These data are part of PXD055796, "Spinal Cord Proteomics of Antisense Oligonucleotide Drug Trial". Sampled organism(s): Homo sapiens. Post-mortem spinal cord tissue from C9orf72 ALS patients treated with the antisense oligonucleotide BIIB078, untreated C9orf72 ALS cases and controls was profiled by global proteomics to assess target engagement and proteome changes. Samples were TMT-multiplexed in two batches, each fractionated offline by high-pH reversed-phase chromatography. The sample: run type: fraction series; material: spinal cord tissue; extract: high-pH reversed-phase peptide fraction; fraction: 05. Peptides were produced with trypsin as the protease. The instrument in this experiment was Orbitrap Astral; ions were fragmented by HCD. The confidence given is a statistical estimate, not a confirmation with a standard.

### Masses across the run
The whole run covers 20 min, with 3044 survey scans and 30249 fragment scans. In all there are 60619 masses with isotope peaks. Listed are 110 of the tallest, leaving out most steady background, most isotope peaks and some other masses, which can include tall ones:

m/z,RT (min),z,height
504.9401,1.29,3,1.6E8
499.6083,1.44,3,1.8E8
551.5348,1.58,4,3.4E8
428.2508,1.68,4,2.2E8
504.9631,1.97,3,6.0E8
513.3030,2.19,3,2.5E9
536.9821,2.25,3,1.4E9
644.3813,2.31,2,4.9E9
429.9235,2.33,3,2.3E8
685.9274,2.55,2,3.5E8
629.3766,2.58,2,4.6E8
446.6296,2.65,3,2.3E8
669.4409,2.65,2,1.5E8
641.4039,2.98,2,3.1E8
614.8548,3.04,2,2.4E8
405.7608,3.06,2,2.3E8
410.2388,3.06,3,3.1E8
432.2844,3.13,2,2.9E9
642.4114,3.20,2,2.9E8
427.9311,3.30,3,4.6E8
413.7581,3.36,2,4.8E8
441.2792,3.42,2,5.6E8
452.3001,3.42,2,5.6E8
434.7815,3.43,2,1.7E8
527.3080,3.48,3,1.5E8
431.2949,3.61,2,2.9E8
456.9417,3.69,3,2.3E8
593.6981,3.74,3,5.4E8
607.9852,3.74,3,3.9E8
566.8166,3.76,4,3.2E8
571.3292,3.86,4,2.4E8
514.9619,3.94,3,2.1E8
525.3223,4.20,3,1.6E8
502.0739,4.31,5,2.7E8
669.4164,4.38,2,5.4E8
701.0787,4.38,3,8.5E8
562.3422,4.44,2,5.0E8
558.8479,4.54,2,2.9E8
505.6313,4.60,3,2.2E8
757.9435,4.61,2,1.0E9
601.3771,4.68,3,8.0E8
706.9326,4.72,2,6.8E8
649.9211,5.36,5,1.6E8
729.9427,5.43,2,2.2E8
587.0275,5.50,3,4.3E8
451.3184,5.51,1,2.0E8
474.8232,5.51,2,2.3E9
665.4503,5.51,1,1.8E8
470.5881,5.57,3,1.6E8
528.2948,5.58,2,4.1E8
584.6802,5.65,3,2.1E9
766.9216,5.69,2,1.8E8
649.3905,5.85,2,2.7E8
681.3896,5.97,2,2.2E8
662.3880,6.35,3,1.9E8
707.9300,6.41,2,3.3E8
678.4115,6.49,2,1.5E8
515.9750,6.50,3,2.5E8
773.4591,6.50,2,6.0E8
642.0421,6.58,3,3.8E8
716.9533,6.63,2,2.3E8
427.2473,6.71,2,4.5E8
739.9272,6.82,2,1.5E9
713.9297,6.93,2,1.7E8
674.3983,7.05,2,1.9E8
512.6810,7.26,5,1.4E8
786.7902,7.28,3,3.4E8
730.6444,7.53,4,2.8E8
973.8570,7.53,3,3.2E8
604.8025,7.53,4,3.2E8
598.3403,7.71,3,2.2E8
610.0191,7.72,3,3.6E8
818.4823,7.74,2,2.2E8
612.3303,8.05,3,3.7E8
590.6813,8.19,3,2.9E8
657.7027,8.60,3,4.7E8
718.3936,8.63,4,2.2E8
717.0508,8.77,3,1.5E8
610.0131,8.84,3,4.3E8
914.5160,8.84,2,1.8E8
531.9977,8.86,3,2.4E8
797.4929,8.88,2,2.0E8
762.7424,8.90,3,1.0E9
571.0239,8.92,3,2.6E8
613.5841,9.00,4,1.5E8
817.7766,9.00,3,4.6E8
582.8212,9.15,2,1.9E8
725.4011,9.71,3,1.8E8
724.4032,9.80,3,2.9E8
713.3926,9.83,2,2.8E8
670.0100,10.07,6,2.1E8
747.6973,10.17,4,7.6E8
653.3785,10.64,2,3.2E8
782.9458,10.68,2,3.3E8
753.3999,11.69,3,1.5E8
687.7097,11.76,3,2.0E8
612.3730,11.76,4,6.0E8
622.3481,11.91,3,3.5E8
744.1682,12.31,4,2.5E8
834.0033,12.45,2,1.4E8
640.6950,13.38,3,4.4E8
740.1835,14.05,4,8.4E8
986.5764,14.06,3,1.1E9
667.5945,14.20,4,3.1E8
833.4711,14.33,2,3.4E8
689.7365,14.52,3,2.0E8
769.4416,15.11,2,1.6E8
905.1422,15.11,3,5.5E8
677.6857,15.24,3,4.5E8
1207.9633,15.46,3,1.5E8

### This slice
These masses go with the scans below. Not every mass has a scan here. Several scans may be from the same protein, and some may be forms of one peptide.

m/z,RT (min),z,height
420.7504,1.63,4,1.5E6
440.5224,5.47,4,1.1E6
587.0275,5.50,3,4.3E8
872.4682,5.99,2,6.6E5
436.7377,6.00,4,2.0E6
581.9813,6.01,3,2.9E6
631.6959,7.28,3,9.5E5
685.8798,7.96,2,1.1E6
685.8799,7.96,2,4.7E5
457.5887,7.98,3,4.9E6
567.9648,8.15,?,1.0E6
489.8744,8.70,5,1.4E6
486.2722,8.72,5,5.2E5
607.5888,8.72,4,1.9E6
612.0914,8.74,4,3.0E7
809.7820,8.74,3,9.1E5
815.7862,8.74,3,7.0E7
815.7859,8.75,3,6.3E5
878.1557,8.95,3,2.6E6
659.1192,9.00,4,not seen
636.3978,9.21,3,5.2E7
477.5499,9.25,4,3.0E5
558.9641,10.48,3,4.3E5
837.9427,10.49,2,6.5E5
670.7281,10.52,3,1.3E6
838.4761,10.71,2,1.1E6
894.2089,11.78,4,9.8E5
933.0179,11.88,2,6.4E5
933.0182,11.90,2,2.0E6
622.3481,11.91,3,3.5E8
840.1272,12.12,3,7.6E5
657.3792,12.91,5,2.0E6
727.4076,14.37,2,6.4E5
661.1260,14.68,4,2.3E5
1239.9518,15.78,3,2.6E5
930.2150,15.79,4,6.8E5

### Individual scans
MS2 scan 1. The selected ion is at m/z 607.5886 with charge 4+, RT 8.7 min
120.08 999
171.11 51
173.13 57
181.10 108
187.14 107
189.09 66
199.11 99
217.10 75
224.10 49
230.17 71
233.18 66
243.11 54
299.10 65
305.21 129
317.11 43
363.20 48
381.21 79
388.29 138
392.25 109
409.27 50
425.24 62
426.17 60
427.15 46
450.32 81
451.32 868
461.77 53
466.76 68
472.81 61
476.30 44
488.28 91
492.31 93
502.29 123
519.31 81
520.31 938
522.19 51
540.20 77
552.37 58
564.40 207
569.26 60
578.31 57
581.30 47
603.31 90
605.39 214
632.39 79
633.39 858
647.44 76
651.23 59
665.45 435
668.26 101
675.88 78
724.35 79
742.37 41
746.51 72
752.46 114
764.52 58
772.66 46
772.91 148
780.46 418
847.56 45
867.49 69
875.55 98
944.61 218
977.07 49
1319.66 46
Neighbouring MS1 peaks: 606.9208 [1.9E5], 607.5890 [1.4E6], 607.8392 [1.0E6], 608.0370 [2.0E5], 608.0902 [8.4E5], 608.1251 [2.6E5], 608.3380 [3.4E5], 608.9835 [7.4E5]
Assigned peaks:
451.32 → y(1)
564.40 → y(2)
665.45 → y(3)
764.52 → y(4)
847.56 → y(5)
944.61 → y(6)
472.81 → y(6)²⁺
392.25 → b(1)
520.31 → b(2)
633.39 → b(3)
780.46 → b(4)
867.49 → b(5)
647.44 → y(3)-H2O
746.51 → y(4)-H2O
502.29 → b(2)-H2O
492.31 → a(2)
605.39 → a(3)
752.46 → a(4)
181.10 → int PT(-18.01)
189.09 → int ST
243.11 → int NQ
299.10 → int SDN-H2O
317.11 → int SDN
381.21 → int PT(-18.01)VT
120.08 → imm F
305.21 → cleaved tag
Candidate peptides:
1. (+304.21)-SQIFSTASDNQPT(-18.01)VTIK(+304.21) 85%

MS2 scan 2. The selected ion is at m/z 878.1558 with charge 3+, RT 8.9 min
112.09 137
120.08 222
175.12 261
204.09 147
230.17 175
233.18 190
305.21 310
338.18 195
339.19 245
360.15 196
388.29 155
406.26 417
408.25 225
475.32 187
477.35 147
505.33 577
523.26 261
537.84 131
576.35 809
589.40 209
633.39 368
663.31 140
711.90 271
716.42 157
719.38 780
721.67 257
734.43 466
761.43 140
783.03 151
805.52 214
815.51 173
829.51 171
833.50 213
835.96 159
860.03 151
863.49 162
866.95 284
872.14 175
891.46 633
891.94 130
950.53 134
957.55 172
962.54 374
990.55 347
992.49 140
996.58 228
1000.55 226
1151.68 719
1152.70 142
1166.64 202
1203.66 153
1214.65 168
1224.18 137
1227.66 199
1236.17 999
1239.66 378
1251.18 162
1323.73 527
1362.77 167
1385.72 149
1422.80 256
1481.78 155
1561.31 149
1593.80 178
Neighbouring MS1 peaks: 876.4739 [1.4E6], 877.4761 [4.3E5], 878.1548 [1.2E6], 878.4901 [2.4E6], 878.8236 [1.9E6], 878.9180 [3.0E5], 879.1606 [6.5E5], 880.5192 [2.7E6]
Assigned peaks:
175.12 → y(1)
523.26 → y(4)
719.38 → y(6)
1151.68 → y(7)
576.35 → y(7)²⁺
1323.73 → y(9)
1422.80 → y(10)
711.90 → y(10)²⁺
835.96 → y(12)²⁺
1000.55 → y(15)²⁺
406.26 → b(1)
505.33 → b(2)
633.39 → b(4)
734.43 → b(5)
833.50 → b(6)
962.54 → b(7)
1481.78 → b(12)
957.55 → b(13)²⁺
716.42 → b(5)-H2O
872.14 → precursor-H2O³⁺
112.09 → imm R-NH3
120.08 → imm F
305.21 → cleaved tag
Candidate peptides:
1. (+304.21)-TVGATVEFTVGDK(+304.21)PVSNFR 99%

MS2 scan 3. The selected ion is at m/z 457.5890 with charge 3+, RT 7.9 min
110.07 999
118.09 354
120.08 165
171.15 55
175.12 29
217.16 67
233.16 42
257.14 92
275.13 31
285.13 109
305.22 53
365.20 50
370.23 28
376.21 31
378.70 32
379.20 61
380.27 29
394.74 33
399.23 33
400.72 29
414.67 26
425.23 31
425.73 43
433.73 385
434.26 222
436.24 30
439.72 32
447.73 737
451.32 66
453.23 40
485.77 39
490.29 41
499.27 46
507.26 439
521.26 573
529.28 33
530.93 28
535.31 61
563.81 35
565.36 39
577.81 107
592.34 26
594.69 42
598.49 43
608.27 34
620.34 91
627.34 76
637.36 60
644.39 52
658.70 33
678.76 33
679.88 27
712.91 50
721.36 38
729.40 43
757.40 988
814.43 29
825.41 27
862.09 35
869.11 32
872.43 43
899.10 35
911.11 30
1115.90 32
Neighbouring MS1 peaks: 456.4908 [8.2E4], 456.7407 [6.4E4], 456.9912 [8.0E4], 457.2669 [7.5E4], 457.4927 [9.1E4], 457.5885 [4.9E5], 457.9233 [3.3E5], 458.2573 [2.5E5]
Assigned peaks:
118.09 → y(1)
217.16 → y(2)
434.26 → b(1)
620.34 → b(2)
757.40 → b(3)
379.20 → b(3)²⁺
447.73 → b(4)²⁺
521.26 → b(5)²⁺
577.81 → b(6)²⁺
627.34 → b(7)²⁺
592.34 → a(2)
729.40 → a(3)
257.14 → int HF-CO
275.13 → int HH
285.13 → int HF
608.27 → int WHHF
110.07 → imm H
120.08 → imm F
Candidate peptides:
1. (+304.21)-EWHHFLVV 99%

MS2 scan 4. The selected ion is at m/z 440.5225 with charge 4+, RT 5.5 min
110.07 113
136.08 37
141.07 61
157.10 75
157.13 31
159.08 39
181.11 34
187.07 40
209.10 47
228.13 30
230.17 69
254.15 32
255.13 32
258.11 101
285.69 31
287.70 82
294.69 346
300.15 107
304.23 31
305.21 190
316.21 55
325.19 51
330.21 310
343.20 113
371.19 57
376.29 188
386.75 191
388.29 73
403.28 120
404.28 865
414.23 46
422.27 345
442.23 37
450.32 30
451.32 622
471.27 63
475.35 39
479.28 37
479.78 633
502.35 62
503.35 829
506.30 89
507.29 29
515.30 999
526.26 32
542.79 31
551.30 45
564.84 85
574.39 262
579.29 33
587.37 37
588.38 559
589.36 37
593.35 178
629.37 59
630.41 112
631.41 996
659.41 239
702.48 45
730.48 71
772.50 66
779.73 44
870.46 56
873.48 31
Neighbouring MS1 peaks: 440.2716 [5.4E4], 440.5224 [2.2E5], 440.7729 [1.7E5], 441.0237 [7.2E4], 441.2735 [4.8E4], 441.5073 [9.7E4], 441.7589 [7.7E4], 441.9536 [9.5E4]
Assigned peaks:
451.32 → y(1)
588.38 → y(2)
294.69 → y(2)²⁺
659.41 → y(3)
330.21 → y(3)²⁺
772.50 → y(4)
386.75 → y(4)²⁺
110.07 → imm H
305.21 → cleaved tag
Candidate peptides:
1. (+304.21)-ALGSLPSGLAHK(+304.21) 90%

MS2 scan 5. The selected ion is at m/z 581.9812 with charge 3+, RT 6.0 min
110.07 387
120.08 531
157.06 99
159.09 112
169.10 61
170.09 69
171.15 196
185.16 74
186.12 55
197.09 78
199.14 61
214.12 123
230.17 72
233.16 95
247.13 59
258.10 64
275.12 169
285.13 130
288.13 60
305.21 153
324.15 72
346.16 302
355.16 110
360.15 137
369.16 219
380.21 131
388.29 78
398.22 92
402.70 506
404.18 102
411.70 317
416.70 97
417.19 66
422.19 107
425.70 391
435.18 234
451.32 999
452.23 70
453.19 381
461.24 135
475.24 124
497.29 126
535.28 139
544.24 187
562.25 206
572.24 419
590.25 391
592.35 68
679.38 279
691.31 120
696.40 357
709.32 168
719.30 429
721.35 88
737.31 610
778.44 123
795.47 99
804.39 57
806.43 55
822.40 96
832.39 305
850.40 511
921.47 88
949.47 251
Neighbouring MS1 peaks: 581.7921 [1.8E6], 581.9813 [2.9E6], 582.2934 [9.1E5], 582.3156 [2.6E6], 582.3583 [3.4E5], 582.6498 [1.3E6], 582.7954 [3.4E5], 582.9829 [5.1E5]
Assigned peaks:
451.32 → y(1)
696.40 → y(3)
795.47 → y(4)
453.19 → b(3)
590.25 → b(4)
737.31 → b(5)
369.16 → b(5)²⁺
850.40 → b(6)
425.70 → b(6)²⁺
949.47 → b(7)
475.24 → b(7)²⁺
679.38 → y(3)-NH3
778.44 → y(4)-NH3
435.18 → b(3)-H2O
572.24 → b(4)-H2O
719.30 → b(5)-H2O
360.15 → b(5)-H2O²⁺
832.39 → b(6)-H2O
416.70 → b(6)-H2O²⁺
288.13 → a(2)
562.25 → a(4)
709.32 → a(5)
822.40 → a(6)
921.47 → a(7)
171.15 → int VV-CO
186.12 → int VN-CO
199.14 → int VV
214.12 → int VN
247.13 → int HH-CO
275.12 → int HH
285.13 → int HF
324.15 → int WH
398.22 → int HFL
422.19 → int HHF
497.29 → int HFLV
535.28 → int HHFL
110.07 → imm H
120.08 → imm F
159.09 → imm W
305.21 → cleaved tag
Candidate peptides:
1. EWHHFLVVNMK(+304.21) 99%

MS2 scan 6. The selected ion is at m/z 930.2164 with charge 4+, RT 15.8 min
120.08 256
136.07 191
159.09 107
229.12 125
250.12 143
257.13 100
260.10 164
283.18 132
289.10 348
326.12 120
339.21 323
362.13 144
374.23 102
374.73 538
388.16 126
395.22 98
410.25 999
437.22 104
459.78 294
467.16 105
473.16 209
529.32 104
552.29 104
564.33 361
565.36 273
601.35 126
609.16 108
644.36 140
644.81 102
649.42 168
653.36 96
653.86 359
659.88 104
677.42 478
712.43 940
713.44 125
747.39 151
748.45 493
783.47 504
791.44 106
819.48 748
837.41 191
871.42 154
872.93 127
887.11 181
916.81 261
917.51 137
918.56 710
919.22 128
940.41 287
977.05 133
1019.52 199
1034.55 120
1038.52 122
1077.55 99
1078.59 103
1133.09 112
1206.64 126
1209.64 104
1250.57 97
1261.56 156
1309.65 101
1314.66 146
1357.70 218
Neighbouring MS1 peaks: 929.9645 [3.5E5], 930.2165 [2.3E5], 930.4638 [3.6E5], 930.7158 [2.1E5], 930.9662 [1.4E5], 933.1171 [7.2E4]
Assigned peaks:
565.36 → y(2)
283.18 → y(2)²⁺
712.43 → y(3)
783.47 → y(4)
564.33 → b(3)
677.42 → b(4)
748.45 → b(5)
819.48 → b(6)
918.56 → b(7)
1078.59 → b(8)
1206.64 → b(9)
649.42 → a(4)
388.16 → int VC(+57.02)Q
467.16 → int GMYD
473.16 → int QNDD
120.08 → imm F
136.07 → imm Y
Candidate peptides:
1. (+304.21)-STALAAVC(+57.02)QVIGMYDYTAQNDDELAFNK(+304.21) via the M+1 peak 90%

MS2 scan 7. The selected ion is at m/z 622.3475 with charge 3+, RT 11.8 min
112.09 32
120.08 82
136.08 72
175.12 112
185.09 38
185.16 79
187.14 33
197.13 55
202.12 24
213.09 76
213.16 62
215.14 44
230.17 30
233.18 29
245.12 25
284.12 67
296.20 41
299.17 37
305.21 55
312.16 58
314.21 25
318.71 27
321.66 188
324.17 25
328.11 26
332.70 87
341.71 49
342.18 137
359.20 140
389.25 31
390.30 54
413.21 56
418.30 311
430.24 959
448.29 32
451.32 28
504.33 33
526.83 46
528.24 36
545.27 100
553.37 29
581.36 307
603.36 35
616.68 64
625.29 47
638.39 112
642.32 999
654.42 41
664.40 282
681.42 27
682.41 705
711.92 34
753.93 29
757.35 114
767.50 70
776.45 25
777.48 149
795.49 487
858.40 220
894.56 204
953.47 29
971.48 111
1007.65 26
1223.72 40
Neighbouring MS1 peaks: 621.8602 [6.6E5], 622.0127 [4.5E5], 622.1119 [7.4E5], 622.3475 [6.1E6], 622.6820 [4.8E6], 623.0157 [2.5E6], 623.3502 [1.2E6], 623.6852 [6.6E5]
Assigned peaks:
175.12 → y(1)
359.20 → y(3)
430.24 → y(4)
545.27 → y(5)
642.32 → y(6)
321.66 → y(6)²⁺
757.35 → y(7)
858.40 → y(8)
971.48 → y(9)
418.30 → b(1)
581.36 → b(2)
682.41 → b(3)
795.49 → b(4)
894.56 → b(5)
1007.65 → b(6)
1223.72 → b(8)
245.12 → y(2)-NH3
342.18 → y(3)-NH3
413.21 → y(4)-NH3
528.24 → y(5)-NH3
625.29 → y(6)-NH3
953.47 → y(9)-H2O
664.40 → b(3)-H2O
777.48 → b(4)-H2O
390.30 → a(1)
553.37 → a(2)
654.42 → a(3)
767.50 → a(4)
616.68 → precursor-NH3³⁺
185.09 → int PS
185.16 → int LV-CO
187.14 → int TL-CO
197.13 → int TL-H2O
213.09 → int DP
213.16 → int LV
215.14 → int TL
284.12 → int PDA
296.20 → int TLV-H2O
314.21 → int TLV
328.11 → int DPD
112.09 → imm R-NH3
136.08 → imm Y
305.21 → cleaved tag
Candidate peptides:
1. (+304.21)-LYTLVLTDPDAPSR 99%

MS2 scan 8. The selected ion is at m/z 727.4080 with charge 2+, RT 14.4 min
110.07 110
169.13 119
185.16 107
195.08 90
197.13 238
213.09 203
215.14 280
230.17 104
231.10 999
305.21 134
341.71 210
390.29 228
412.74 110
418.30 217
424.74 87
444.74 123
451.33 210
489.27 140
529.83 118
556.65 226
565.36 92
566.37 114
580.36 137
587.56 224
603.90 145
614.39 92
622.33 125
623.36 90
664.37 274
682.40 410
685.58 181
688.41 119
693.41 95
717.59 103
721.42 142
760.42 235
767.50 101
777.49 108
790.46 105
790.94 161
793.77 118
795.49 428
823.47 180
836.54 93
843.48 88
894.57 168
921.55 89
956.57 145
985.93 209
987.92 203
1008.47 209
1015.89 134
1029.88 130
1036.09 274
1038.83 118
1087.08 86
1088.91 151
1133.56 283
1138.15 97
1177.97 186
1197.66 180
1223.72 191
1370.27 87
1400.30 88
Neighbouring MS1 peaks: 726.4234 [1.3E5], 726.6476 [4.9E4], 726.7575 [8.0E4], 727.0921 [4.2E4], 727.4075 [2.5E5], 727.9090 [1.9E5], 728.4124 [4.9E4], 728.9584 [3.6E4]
Against scan 7, this peptide measures about 411.22 Da lighter. The peaks in common include scan 7's b(1), b(3), b(4), b(5) and b(8). Moved by the same mass: scan 7's y(6) to 231.10 (y(2) here).
Assigned peaks:
231.10 → y(2)
418.30 → b(1)
682.40 → b(3)
795.49 → b(4)
894.57 → b(5)
1223.72 → b(8)
213.09 → y(2)-H2O
777.49 → b(4)-H2O
767.50 → a(4)
305.21 → cleaved tag
Candidate peptides:
1. (+304.21)-LYTLVLTDPD 99%

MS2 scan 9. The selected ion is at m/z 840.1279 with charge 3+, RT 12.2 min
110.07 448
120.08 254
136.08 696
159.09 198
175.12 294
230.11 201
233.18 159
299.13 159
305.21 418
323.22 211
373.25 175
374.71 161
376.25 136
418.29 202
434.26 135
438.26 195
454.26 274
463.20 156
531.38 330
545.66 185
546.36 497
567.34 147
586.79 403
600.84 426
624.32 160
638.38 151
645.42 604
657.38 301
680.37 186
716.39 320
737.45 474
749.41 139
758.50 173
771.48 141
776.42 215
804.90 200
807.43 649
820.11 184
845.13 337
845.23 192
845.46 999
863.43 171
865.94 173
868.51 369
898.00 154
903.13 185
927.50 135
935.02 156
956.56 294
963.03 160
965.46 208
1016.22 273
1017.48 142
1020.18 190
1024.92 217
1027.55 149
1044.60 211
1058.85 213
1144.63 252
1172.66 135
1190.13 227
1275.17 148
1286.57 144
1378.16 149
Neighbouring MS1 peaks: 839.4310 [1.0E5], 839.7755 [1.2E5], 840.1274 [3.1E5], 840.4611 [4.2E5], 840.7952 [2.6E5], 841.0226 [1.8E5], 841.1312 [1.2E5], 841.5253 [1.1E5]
Assigned peaks:
175.12 → y(1)
373.25 → y(3)
771.48 → y(7)
956.56 → y(9)
1144.63 → y(11)
376.25 → b(1)
546.36 → b(3)
645.42 → b(4)
758.50 → b(5)
305.21 → cleaved tag
Candidate peptides:
1. (+304.21)-AIGVLTSGGDAQGMNAAVR(+0.98)AVVR 40%

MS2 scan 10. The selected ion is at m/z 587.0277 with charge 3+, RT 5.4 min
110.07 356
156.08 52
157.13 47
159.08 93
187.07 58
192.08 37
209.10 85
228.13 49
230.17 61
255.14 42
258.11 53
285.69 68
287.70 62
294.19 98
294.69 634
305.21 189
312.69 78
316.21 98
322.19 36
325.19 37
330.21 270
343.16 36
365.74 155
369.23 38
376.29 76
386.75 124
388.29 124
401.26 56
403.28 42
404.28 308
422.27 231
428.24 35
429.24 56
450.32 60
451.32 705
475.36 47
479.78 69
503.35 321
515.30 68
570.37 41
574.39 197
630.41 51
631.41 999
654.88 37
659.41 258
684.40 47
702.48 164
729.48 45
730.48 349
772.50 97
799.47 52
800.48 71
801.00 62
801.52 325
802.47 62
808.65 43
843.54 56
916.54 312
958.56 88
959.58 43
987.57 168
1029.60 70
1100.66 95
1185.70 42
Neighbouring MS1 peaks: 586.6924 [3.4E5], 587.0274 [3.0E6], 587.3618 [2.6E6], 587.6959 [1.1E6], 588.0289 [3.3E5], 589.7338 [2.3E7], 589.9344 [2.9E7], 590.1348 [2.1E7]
The same neutral mass as scan 4, in a different charge state and at about the same time. Recurring here: that scan's y(1), y(2)²⁺, y(3), y(3)²⁺, y(4) and y(4)²⁺.
Assigned peaks:
451.32 → y(1)
294.69 → y(2)²⁺
659.41 → y(3)
330.21 → y(3)²⁺
772.50 → y(4)
386.75 → y(4)²⁺
916.54 → y(6)
987.57 → b(8)
1100.66 → b(9)
654.88 → b(11)²⁺
570.37 → y(2)-H2O
959.58 → a(8)
322.19 → int LAH
110.07 → imm H
305.21 → cleaved tag
Candidate peptides:
1. (+304.21)-ALGSLPSGLAHK(+304.21) 90%

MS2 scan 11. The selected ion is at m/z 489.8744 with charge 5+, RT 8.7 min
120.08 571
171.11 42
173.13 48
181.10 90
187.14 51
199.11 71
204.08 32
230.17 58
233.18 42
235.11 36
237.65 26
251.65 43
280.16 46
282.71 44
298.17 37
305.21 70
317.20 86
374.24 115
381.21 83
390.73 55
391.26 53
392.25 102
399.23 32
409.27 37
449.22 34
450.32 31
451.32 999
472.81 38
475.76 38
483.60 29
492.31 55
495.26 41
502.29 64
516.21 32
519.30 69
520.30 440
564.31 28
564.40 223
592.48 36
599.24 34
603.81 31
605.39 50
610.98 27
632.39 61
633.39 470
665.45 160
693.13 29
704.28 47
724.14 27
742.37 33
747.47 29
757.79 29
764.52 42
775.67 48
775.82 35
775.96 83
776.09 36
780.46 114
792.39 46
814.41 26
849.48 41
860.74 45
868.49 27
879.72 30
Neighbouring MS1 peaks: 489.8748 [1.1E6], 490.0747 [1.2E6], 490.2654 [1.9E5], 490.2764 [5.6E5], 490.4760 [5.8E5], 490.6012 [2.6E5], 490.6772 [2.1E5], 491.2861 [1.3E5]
Relative to scan 1, this peptide measures about 18.01 Da heavier. Recurring here: scan 1's b(1), b(2), b(3), b(4), y(1), y(2), y(3) and y(4).
Assigned peaks:
451.32 → y(1)
564.40 → y(2)
282.71 → y(2)²⁺
665.45 → y(3)
764.52 → y(4)
392.25 → b(1)
520.30 → b(2)
633.39 → b(3)
780.46 → b(4)
472.81 → y(6)-H2O²⁺
502.29 → b(2)-H2O
849.48 → b(5)-H2O
492.31 → a(2)
605.39 → a(3)
171.11 → int PT-CO
181.10 → int PT-H2O
199.11 → int PT
235.11 → int FS
280.16 → int PTV-H2O
298.17 → int PTV
399.23 → int PTVT
120.08 → imm F
305.21 → cleaved tag
Candidate peptides:
1. (+304.21)-SQIFSTASDNQPTVTIK(+304.21) 99%

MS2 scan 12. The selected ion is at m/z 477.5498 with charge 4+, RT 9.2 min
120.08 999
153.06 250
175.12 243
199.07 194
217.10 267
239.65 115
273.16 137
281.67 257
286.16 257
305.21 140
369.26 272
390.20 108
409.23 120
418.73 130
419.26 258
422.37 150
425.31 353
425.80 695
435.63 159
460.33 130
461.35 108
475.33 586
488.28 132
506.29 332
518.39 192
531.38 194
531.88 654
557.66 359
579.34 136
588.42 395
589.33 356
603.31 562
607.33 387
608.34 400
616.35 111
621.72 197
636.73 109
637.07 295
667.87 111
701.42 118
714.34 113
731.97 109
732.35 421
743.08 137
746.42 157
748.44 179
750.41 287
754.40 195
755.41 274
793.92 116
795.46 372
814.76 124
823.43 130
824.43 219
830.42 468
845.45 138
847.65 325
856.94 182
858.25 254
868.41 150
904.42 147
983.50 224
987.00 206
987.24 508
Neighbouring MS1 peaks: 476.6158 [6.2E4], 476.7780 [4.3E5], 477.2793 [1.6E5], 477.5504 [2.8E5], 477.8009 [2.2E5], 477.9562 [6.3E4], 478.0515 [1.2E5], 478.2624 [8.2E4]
Assigned peaks:
175.12 → y(1)
603.31 → y(5)
732.35 → y(6)
845.45 → y(7)
369.26 → b(1)²⁺
425.80 → b(2)²⁺
475.33 → b(3)²⁺
531.88 → b(4)²⁺
588.42 → b(5)²⁺
714.34 → y(6)-H2O
305.21 → cleaved tag
Candidate peptides:
1. (+304.21)-K(+304.21)LVILEGELER 99%

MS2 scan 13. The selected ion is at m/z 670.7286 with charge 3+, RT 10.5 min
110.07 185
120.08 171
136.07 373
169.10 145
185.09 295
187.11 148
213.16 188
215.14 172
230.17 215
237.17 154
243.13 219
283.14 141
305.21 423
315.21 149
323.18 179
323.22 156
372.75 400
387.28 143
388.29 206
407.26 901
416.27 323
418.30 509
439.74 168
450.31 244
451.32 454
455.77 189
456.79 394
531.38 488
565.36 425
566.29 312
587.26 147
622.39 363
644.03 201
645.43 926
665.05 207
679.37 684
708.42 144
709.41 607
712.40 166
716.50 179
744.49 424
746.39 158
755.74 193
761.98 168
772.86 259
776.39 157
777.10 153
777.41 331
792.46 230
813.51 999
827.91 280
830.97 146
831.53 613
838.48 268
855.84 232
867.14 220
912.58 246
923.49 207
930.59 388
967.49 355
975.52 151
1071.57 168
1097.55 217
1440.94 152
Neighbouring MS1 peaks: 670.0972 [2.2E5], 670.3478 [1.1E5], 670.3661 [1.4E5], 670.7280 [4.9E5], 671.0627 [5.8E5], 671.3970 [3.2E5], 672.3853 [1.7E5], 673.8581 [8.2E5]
Assigned peaks:
451.32 → y(1)
565.36 → y(2)
622.39 → y(3)
709.41 → y(4)
967.49 → y(6)
418.30 → b(1)
531.38 → b(2)
645.43 → b(3)
744.49 → b(4)
831.53 → b(5)
930.59 → b(6)
813.51 → b(5)-H2O
912.58 → b(6)-H2O
716.50 → a(4)
305.21 → cleaved tag
Candidate peptides:
1. (+304.21)-ILNVSVIEESGNK(+304.21) 99%

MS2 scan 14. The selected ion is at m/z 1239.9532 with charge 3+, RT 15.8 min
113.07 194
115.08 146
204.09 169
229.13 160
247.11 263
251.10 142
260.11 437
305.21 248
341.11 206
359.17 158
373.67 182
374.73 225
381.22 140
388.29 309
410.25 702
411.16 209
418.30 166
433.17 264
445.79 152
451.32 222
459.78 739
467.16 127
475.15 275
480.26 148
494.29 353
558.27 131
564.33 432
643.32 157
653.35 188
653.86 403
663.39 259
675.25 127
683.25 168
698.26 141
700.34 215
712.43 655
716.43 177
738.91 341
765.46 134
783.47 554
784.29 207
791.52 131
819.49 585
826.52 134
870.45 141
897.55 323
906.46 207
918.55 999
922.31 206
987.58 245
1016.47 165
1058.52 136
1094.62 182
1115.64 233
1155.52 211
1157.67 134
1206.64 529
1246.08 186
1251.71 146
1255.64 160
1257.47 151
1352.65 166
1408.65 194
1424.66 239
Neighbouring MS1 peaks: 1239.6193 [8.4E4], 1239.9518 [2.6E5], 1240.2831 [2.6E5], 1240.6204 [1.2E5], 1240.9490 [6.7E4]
Assigned peaks:
451.32 → y(1)
712.43 → y(3)
783.47 → y(4)
1255.64 → y(8)
564.33 → b(3)
819.49 → b(6)
918.55 → b(7)
1206.64 → b(9)
765.46 → y(4)-H2O
1352.65 → y(9)-NH3
467.16 → int GMYD
305.21 → cleaved tag
Candidate peptides:
1. (+304.21)-STALAAVC(+57.02)QVIGMYDYTAQNDDELAFNK(+304.21) via the M+1 peak 90%

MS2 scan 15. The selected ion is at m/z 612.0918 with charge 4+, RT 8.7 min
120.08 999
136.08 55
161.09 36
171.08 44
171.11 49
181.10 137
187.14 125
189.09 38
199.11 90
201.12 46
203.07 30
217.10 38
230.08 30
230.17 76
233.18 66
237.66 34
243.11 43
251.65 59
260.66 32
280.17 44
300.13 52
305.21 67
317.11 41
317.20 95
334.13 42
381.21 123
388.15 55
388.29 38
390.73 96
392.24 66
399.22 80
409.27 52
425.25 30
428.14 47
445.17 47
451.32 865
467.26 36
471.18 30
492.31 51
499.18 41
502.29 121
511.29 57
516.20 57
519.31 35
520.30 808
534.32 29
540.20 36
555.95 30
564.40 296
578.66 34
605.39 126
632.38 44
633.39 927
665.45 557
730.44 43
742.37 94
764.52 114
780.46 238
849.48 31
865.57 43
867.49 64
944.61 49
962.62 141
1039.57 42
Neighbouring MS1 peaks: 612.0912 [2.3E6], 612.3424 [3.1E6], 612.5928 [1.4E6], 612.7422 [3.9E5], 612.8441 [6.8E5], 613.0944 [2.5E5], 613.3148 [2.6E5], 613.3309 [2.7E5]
Same neutral mass as scan 11, in a different charge state and at about the same time. Recurring here: that scan's b(1), b(2), b(3), b(4), y(1), y(2), y(3) and y(4).
Assigned peaks:
451.32 → y(1)
564.40 → y(2)
665.45 → y(3)
764.52 → y(4)
865.57 → y(5)
962.62 → y(6)
392.24 → b(1)
520.30 → b(2)
633.39 → b(3)
780.46 → b(4)
867.49 → b(5)
1039.57 → b(7)
944.61 → y(6)-H2O
502.29 → b(2)-H2O
849.48 → b(5)-H2O
492.31 → a(2)
605.39 → a(3)
171.11 → int PT-CO
181.10 → int PT-H2O
199.11 → int PT
201.12 → int TV
203.07 → int SD
230.08 → int DN
243.11 → int NQ
317.11 → int SDN
399.22 → int PTVT
445.17 → int SDNQ
120.08 → imm F
305.21 → cleaved tag
Candidate peptides:
1. (+304.21)-SQIFSTASDNQPTVTIK(+304.21) 99%

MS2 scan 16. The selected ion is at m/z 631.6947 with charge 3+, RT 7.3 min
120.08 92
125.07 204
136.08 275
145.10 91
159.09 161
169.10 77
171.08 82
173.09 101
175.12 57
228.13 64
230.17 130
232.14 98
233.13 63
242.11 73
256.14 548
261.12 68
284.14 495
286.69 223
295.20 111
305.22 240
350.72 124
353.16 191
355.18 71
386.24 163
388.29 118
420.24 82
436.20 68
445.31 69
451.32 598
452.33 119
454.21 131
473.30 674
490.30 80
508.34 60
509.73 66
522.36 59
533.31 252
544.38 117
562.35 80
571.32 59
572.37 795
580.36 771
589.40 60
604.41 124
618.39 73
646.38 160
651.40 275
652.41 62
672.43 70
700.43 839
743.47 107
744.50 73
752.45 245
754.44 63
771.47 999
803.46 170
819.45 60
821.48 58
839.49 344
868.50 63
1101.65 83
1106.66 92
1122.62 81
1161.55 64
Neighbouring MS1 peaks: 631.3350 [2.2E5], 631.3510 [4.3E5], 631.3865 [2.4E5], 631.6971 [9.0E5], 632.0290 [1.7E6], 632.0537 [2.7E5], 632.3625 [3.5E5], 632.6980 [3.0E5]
Assigned peaks:
451.32 → y(1)
580.36 → y(2)
651.40 → y(3)
752.45 → y(4)
839.49 → y(5)
420.24 → y(5)²⁺
1122.62 → y(7)
473.30 → b(2)
572.37 → b(3)
700.43 → b(4)
771.47 → b(5)
562.35 → y(2)-H2O
754.44 → b(5)-NH3
445.31 → a(2)
544.38 → a(3)
672.43 → a(4)
743.47 → a(5)
145.10 → int TA-CO
169.10 → int AP
173.09 → int TA
228.13 → int VQ
256.14 → int PW-CO
284.14 → int PW
355.18 → int APW
159.09 → imm W
305.22 → cleaved tag
Candidate peptides:
1. (+304.21)-PAVQAPWSTAEK(+304.21) 99%

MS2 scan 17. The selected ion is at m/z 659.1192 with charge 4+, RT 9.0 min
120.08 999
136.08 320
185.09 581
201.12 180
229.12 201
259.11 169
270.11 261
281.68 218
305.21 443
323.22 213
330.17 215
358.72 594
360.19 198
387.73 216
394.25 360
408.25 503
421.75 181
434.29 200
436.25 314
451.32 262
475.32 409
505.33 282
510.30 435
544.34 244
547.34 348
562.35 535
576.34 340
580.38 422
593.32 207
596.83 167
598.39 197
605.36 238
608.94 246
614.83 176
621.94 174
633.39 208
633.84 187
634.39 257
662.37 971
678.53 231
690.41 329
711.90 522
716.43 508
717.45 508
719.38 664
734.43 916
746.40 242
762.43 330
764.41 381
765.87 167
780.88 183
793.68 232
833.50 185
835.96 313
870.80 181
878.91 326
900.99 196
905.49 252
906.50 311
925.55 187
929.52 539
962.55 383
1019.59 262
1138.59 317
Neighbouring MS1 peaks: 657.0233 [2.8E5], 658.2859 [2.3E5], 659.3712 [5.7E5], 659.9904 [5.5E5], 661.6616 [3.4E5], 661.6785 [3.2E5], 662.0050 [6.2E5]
Assigned peaks:
719.38 → y(6)
360.19 → y(6)²⁺
576.34 → y(7)²⁺
662.37 → y(9)²⁺
711.90 → y(10)²⁺
762.43 → y(11)²⁺
835.96 → y(12)²⁺
505.33 → b(2)
562.35 → b(3)
633.39 → b(4)
734.43 → b(5)
833.50 → b(6)
962.55 → b(7)
544.34 → b(3)-H2O
716.43 → b(5)-H2O
330.17 → int TVE
605.36 → int GDK(+304.21)
120.08 → imm F
305.21 → cleaved tag
Candidate peptides:
1. (+304.21)-TVGATVEFTVGDK(+304.21)PVSNFR via the M+1 peak 99%

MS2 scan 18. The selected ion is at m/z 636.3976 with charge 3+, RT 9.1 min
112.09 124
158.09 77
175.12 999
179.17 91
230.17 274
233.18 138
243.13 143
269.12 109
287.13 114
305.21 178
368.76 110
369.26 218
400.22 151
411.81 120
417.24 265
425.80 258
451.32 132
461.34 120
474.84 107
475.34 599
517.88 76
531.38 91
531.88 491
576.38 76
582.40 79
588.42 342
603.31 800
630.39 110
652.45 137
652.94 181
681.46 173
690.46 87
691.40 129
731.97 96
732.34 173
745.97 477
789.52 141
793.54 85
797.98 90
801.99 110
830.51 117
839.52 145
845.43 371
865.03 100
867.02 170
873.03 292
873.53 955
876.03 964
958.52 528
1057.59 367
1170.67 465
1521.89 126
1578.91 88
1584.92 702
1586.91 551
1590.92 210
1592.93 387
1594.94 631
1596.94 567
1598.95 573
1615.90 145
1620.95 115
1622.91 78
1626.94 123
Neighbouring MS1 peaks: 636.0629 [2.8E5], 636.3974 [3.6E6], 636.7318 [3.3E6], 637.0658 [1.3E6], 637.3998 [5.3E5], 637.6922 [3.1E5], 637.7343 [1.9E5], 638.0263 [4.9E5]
Same neutral mass as scan 12, at another charge and at about the same time. Shared peaks include scan 12's b(2)²⁺, b(3)²⁺, b(4)²⁺, b(5)²⁺, y(1), y(5), y(6) and y(7).
Assigned peaks:
175.12 → y(1)
417.24 → y(3)
603.31 → y(5)
732.34 → y(6)
845.43 → y(7)
958.52 → y(8)
1057.59 → y(9)
1170.67 → y(10)
369.26 → b(1)²⁺
425.80 → b(2)²⁺
475.34 → b(3)²⁺
531.88 → b(4)²⁺
588.42 → b(5)²⁺
652.94 → b(6)²⁺
681.46 → b(7)²⁺
745.97 → b(8)²⁺
158.09 → y(1)-NH3
287.13 → y(2)-NH3
400.22 → y(3)-NH3
630.39 → precursor-H2O³⁺
243.13 → int LE
112.09 → imm R-NH3
305.21 → cleaved tag
Candidate peptides:
1. (+304.21)-K(+304.21)LVILEGELER 99%

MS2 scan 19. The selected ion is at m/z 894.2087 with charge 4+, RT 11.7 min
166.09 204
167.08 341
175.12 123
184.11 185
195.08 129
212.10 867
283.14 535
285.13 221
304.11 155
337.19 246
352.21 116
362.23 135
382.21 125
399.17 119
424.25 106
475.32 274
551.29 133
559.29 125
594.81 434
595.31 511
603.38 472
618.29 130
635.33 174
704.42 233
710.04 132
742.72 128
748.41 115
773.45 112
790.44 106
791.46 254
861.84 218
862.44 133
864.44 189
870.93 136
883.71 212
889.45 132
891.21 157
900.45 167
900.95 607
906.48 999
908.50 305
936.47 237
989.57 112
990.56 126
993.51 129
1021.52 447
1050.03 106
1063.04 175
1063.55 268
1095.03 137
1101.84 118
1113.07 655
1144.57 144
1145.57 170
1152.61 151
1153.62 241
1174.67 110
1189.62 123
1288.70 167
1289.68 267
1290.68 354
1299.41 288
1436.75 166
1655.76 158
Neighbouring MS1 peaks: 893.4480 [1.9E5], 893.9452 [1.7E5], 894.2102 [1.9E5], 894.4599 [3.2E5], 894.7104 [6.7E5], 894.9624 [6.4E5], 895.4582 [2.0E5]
Assigned peaks:
175.12 → y(1)
635.33 → y(5)
748.41 → y(6)
989.57 → y(8)
1152.61 → y(9)
1289.68 → y(10)
1436.75 → y(11)
900.45 → y(14)²⁺
362.23 → b(1)
475.32 → b(2)
603.38 → b(3)
704.42 → b(4)
791.46 → b(5)
906.48 → b(6)
862.44 → b(21)³⁺
773.45 → b(5)-H2O
889.45 → b(6)-NH3
283.14 → int PNA
304.11 → int TSD
382.21 → int PNAV
1290.68 → y(10) 13C
Candidate peptides:
1. (+304.21)-GIQTSDPNAVVM(+15.99)GLAPEHFHYQILNQAFR 99%

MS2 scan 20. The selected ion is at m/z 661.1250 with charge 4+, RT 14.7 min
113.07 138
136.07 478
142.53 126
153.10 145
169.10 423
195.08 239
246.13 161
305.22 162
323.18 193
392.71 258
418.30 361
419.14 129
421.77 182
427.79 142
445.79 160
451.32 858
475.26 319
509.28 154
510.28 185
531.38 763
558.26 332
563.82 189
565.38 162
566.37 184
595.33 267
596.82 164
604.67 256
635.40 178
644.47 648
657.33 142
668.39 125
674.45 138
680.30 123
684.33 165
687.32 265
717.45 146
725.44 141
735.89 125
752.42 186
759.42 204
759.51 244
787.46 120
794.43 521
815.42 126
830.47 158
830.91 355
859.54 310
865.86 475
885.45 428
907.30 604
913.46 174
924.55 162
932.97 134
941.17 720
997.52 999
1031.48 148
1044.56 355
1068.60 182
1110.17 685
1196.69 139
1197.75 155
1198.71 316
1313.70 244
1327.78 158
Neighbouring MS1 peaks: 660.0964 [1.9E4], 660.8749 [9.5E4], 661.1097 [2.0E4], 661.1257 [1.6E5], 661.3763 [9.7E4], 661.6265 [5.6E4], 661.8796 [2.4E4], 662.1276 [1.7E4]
Assigned peaks:
451.32 → y(1)
924.55 → y(5)
1313.70 → y(8)
418.30 → b(1)
531.38 → b(2)
644.47 → b(3)
1327.78 → b(10)
1196.69 → b(9)-H2O
136.07 → imm Y
305.22 → cleaved tag
Candidate peptides:
1. (+304.21)-ILIDTGEPAIPEYISC(+57.02)LK(+304.21) via the M+1 peak 80%

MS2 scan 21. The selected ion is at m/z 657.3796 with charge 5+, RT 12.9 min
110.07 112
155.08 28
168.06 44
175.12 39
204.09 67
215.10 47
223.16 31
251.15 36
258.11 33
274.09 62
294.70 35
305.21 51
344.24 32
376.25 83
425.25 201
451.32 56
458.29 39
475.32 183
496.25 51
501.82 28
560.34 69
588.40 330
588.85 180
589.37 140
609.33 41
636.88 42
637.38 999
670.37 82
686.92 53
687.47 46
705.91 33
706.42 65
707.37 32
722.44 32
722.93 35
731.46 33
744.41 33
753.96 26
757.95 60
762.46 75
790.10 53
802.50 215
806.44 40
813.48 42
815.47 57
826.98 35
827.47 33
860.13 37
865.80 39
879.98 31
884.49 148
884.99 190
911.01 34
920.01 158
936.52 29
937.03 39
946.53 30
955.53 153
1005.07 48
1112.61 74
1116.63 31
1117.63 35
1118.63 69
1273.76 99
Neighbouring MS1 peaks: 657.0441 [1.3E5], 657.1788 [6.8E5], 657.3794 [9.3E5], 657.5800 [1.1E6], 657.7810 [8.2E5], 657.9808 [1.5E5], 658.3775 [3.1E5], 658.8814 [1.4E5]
Assigned peaks:
175.12 → y(1)
560.34 → y(7)²⁺
588.85 → y(8)²⁺
637.38 → y(9)²⁺
425.25 → y(9)³⁺
686.92 → y(10)²⁺
722.44 → y(11)²⁺
757.95 → y(12)²⁺
815.47 → y(13)²⁺
879.98 → y(14)²⁺
936.52 → y(15)²⁺
670.37 → y(16)³⁺
827.47 → y(21)³⁺
865.80 → y(22)³⁺
376.25 → b(1)
475.32 → b(2)
588.40 → b(3)
687.47 → b(4)
802.50 → b(5)
1273.76 → b(10)
705.91 → b(11)²⁺
762.46 → b(12)²⁺
826.98 → b(13)²⁺
884.49 → b(14)²⁺
920.01 → b(15)²⁺
955.53 → b(16)²⁺
1005.07 → b(17)²⁺
1117.63 → b(20)²⁺
911.01 → b(15)-H2O²⁺
946.53 → b(16)-H2O²⁺
155.08 → int PG
215.10 → int VD
223.16 → int LH-CO
251.15 → int LH
258.11 → int QE
110.07 → imm H
305.21 → cleaved tag
706.42 → b(11)²⁺ 13C
722.93 → y(11)²⁺ 13C
884.99 → b(14)²⁺ 13C
937.03 → y(15)²⁺ 13C
Candidate peptides:
1. (+304.21)-AVLVDLSGTLHIEDAAVPGAQEALK(+304.21)R via the M+1 peak 99%

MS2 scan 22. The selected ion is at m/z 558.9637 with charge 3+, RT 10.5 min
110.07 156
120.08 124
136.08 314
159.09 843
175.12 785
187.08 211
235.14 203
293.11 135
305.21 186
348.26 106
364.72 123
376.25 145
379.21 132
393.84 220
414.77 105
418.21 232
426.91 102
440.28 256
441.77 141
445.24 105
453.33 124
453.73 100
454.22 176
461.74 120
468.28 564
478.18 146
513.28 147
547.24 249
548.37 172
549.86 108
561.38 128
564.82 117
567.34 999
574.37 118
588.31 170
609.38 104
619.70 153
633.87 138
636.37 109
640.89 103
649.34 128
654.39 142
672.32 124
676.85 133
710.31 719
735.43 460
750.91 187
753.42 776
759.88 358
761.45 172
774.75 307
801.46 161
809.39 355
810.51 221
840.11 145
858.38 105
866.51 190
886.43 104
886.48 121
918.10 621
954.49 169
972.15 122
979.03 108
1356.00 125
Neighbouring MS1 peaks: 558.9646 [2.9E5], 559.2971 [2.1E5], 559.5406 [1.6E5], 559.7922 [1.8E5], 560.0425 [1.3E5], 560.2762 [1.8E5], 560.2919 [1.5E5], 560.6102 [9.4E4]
Assigned peaks:
175.12 → y(1)
418.21 → y(3)
547.24 → y(4)
710.31 → y(5)
461.74 → y(7)²⁺
468.28 → b(1)
567.34 → b(2)
753.42 → b(3)
866.51 → b(4)
440.28 → a(1)
293.11 → int YE
136.08 → imm Y
159.09 → imm W
305.21 → cleaved tag
Candidate peptides:
1. (+304.21)-YVWLVYEQDR 99%

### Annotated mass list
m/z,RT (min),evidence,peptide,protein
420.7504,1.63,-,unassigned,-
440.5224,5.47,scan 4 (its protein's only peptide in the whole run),(+304.21)-ALGSLPSGLAHK(+304.21),ZNF648 (rests on one peptide)
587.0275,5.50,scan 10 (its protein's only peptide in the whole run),(+304.21)-ALGSLPSGLAHK(+304.21),ZNF648 (rests on one peptide)
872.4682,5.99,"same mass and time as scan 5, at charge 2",EWHHFLVVNMK(+304.21),PEBP1
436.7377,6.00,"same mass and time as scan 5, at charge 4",EWHHFLVVNMK(+304.21),PEBP1
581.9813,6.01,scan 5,EWHHFLVVNMK(+304.21),PEBP1
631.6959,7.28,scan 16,(+304.21)-PAVQAPWSTAEK(+304.21),ITSN1
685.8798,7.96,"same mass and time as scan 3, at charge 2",(+304.21)-EWHHFLVV,PEBP1
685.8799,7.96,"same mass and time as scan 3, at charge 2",(+304.21)-EWHHFLVV,PEBP1
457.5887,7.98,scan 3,(+304.21)-EWHHFLVV,PEBP1
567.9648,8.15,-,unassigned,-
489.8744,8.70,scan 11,(+304.21)-SQIFSTASDNQPTVTIK(+304.21),HSPA5
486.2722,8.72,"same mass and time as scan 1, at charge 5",(+304.21)-SQIFSTASDNQPT(-18.01)VTIK(+304.21),HSPA5
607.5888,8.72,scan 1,(+304.21)-SQIFSTASDNQPT(-18.01)VTIK(+304.21),HSPA5
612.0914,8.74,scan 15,(+304.21)-SQIFSTASDNQPTVTIK(+304.21),HSPA5
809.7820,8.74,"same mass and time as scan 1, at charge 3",(+304.21)-SQIFSTASDNQPT(-18.01)VTIK(+304.21),HSPA5
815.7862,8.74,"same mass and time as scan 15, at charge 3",(+304.21)-SQIFSTASDNQPTVTIK(+304.21),HSPA5
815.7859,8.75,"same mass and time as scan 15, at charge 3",(+304.21)-SQIFSTASDNQPTVTIK(+304.21),HSPA5
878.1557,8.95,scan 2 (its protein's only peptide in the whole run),(+304.21)-TVGATVEFTVGDK(+304.21)PVSNFR,UNC119B (rests on one peptide)
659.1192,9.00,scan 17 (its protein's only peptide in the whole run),(+304.21)-TVGATVEFTVGDK(+304.21)PVSNFR via the M+1 peak,UNC119B (rests on one peptide)
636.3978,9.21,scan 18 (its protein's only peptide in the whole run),(+304.21)-K(+304.21)LVILEGELER,TPM4 (or a close relative) (rests on one peptide)
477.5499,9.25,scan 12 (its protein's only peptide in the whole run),(+304.21)-K(+304.21)LVILEGELER,TPM4 (or a close relative) (rests on one peptide)
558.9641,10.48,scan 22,(+304.21)-YVWLVYEQDR,PEBP1
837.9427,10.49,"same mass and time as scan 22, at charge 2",(+304.21)-YVWLVYEQDR,PEBP1
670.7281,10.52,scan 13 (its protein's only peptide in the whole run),(+304.21)-ILNVSVIEESGNK(+304.21),ITPRID2 (rests on one peptide)
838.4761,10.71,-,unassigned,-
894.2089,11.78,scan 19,(+304.21)-GIQTSDPNAVVM(+15.99)GLAPEHFHYQILNQAFR,HDHD2
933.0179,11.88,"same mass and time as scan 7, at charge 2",(+304.21)-LYTLVLTDPDAPSR,PEBP1
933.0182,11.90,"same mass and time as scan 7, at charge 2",(+304.21)-LYTLVLTDPDAPSR,PEBP1
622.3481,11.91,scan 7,(+304.21)-LYTLVLTDPDAPSR,PEBP1
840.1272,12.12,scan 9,(+304.21)-AIGVLTSGGDAQGMNAAVR(+0.98)AVVR (only a guess),"PFKP, if the peptide is right"
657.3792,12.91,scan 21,(+304.21)-AVLVDLSGTLHIEDAAVPGAQEALK(+304.21)R via the M+1 peak,HDHD2
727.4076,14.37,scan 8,(+304.21)-LYTLVLTDPD,PEBP1
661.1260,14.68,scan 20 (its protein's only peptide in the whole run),(+304.21)-ILIDTGEPAIPEYISC(+57.02)LK(+304.21) via the M+1 peak (uncertain),"LACTB2, if the peptide is right (rests on one peptide)"
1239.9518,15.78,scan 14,(+304.21)-STALAAVC(+57.02)QVIGMYDYTAQNDDELAFNK(+304.21) via the M+1 peak,ITSN1
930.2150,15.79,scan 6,(+304.21)-STALAAVC(+57.02)QVIGMYDYTAQNDDELAFNK(+304.21) via the M+1 peak,ITSN1

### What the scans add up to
- Scans 3, 5, 7, 8 and 22: 5 peptides of Phosphatidylethanolamine-binding protein 1 (PEBP1, P30086). These scans cover residues 63-76, 83-93 and 120-129 of its 187 residues.
- Scans 6, 14 and 16: 2 peptides of Intersectin-1 (ITSN1, Q15811). These scans cover residues 718-729 and 1151-1178 of its 1721 residues.
- Scans 19 and 21: 2 peptides of Haloacid dehalogenase-like hydrolase domain-containing protein 2 (HDHD2, Q9H0R4). These scans cover residues 9-34 and 104-132 of its 259 residues.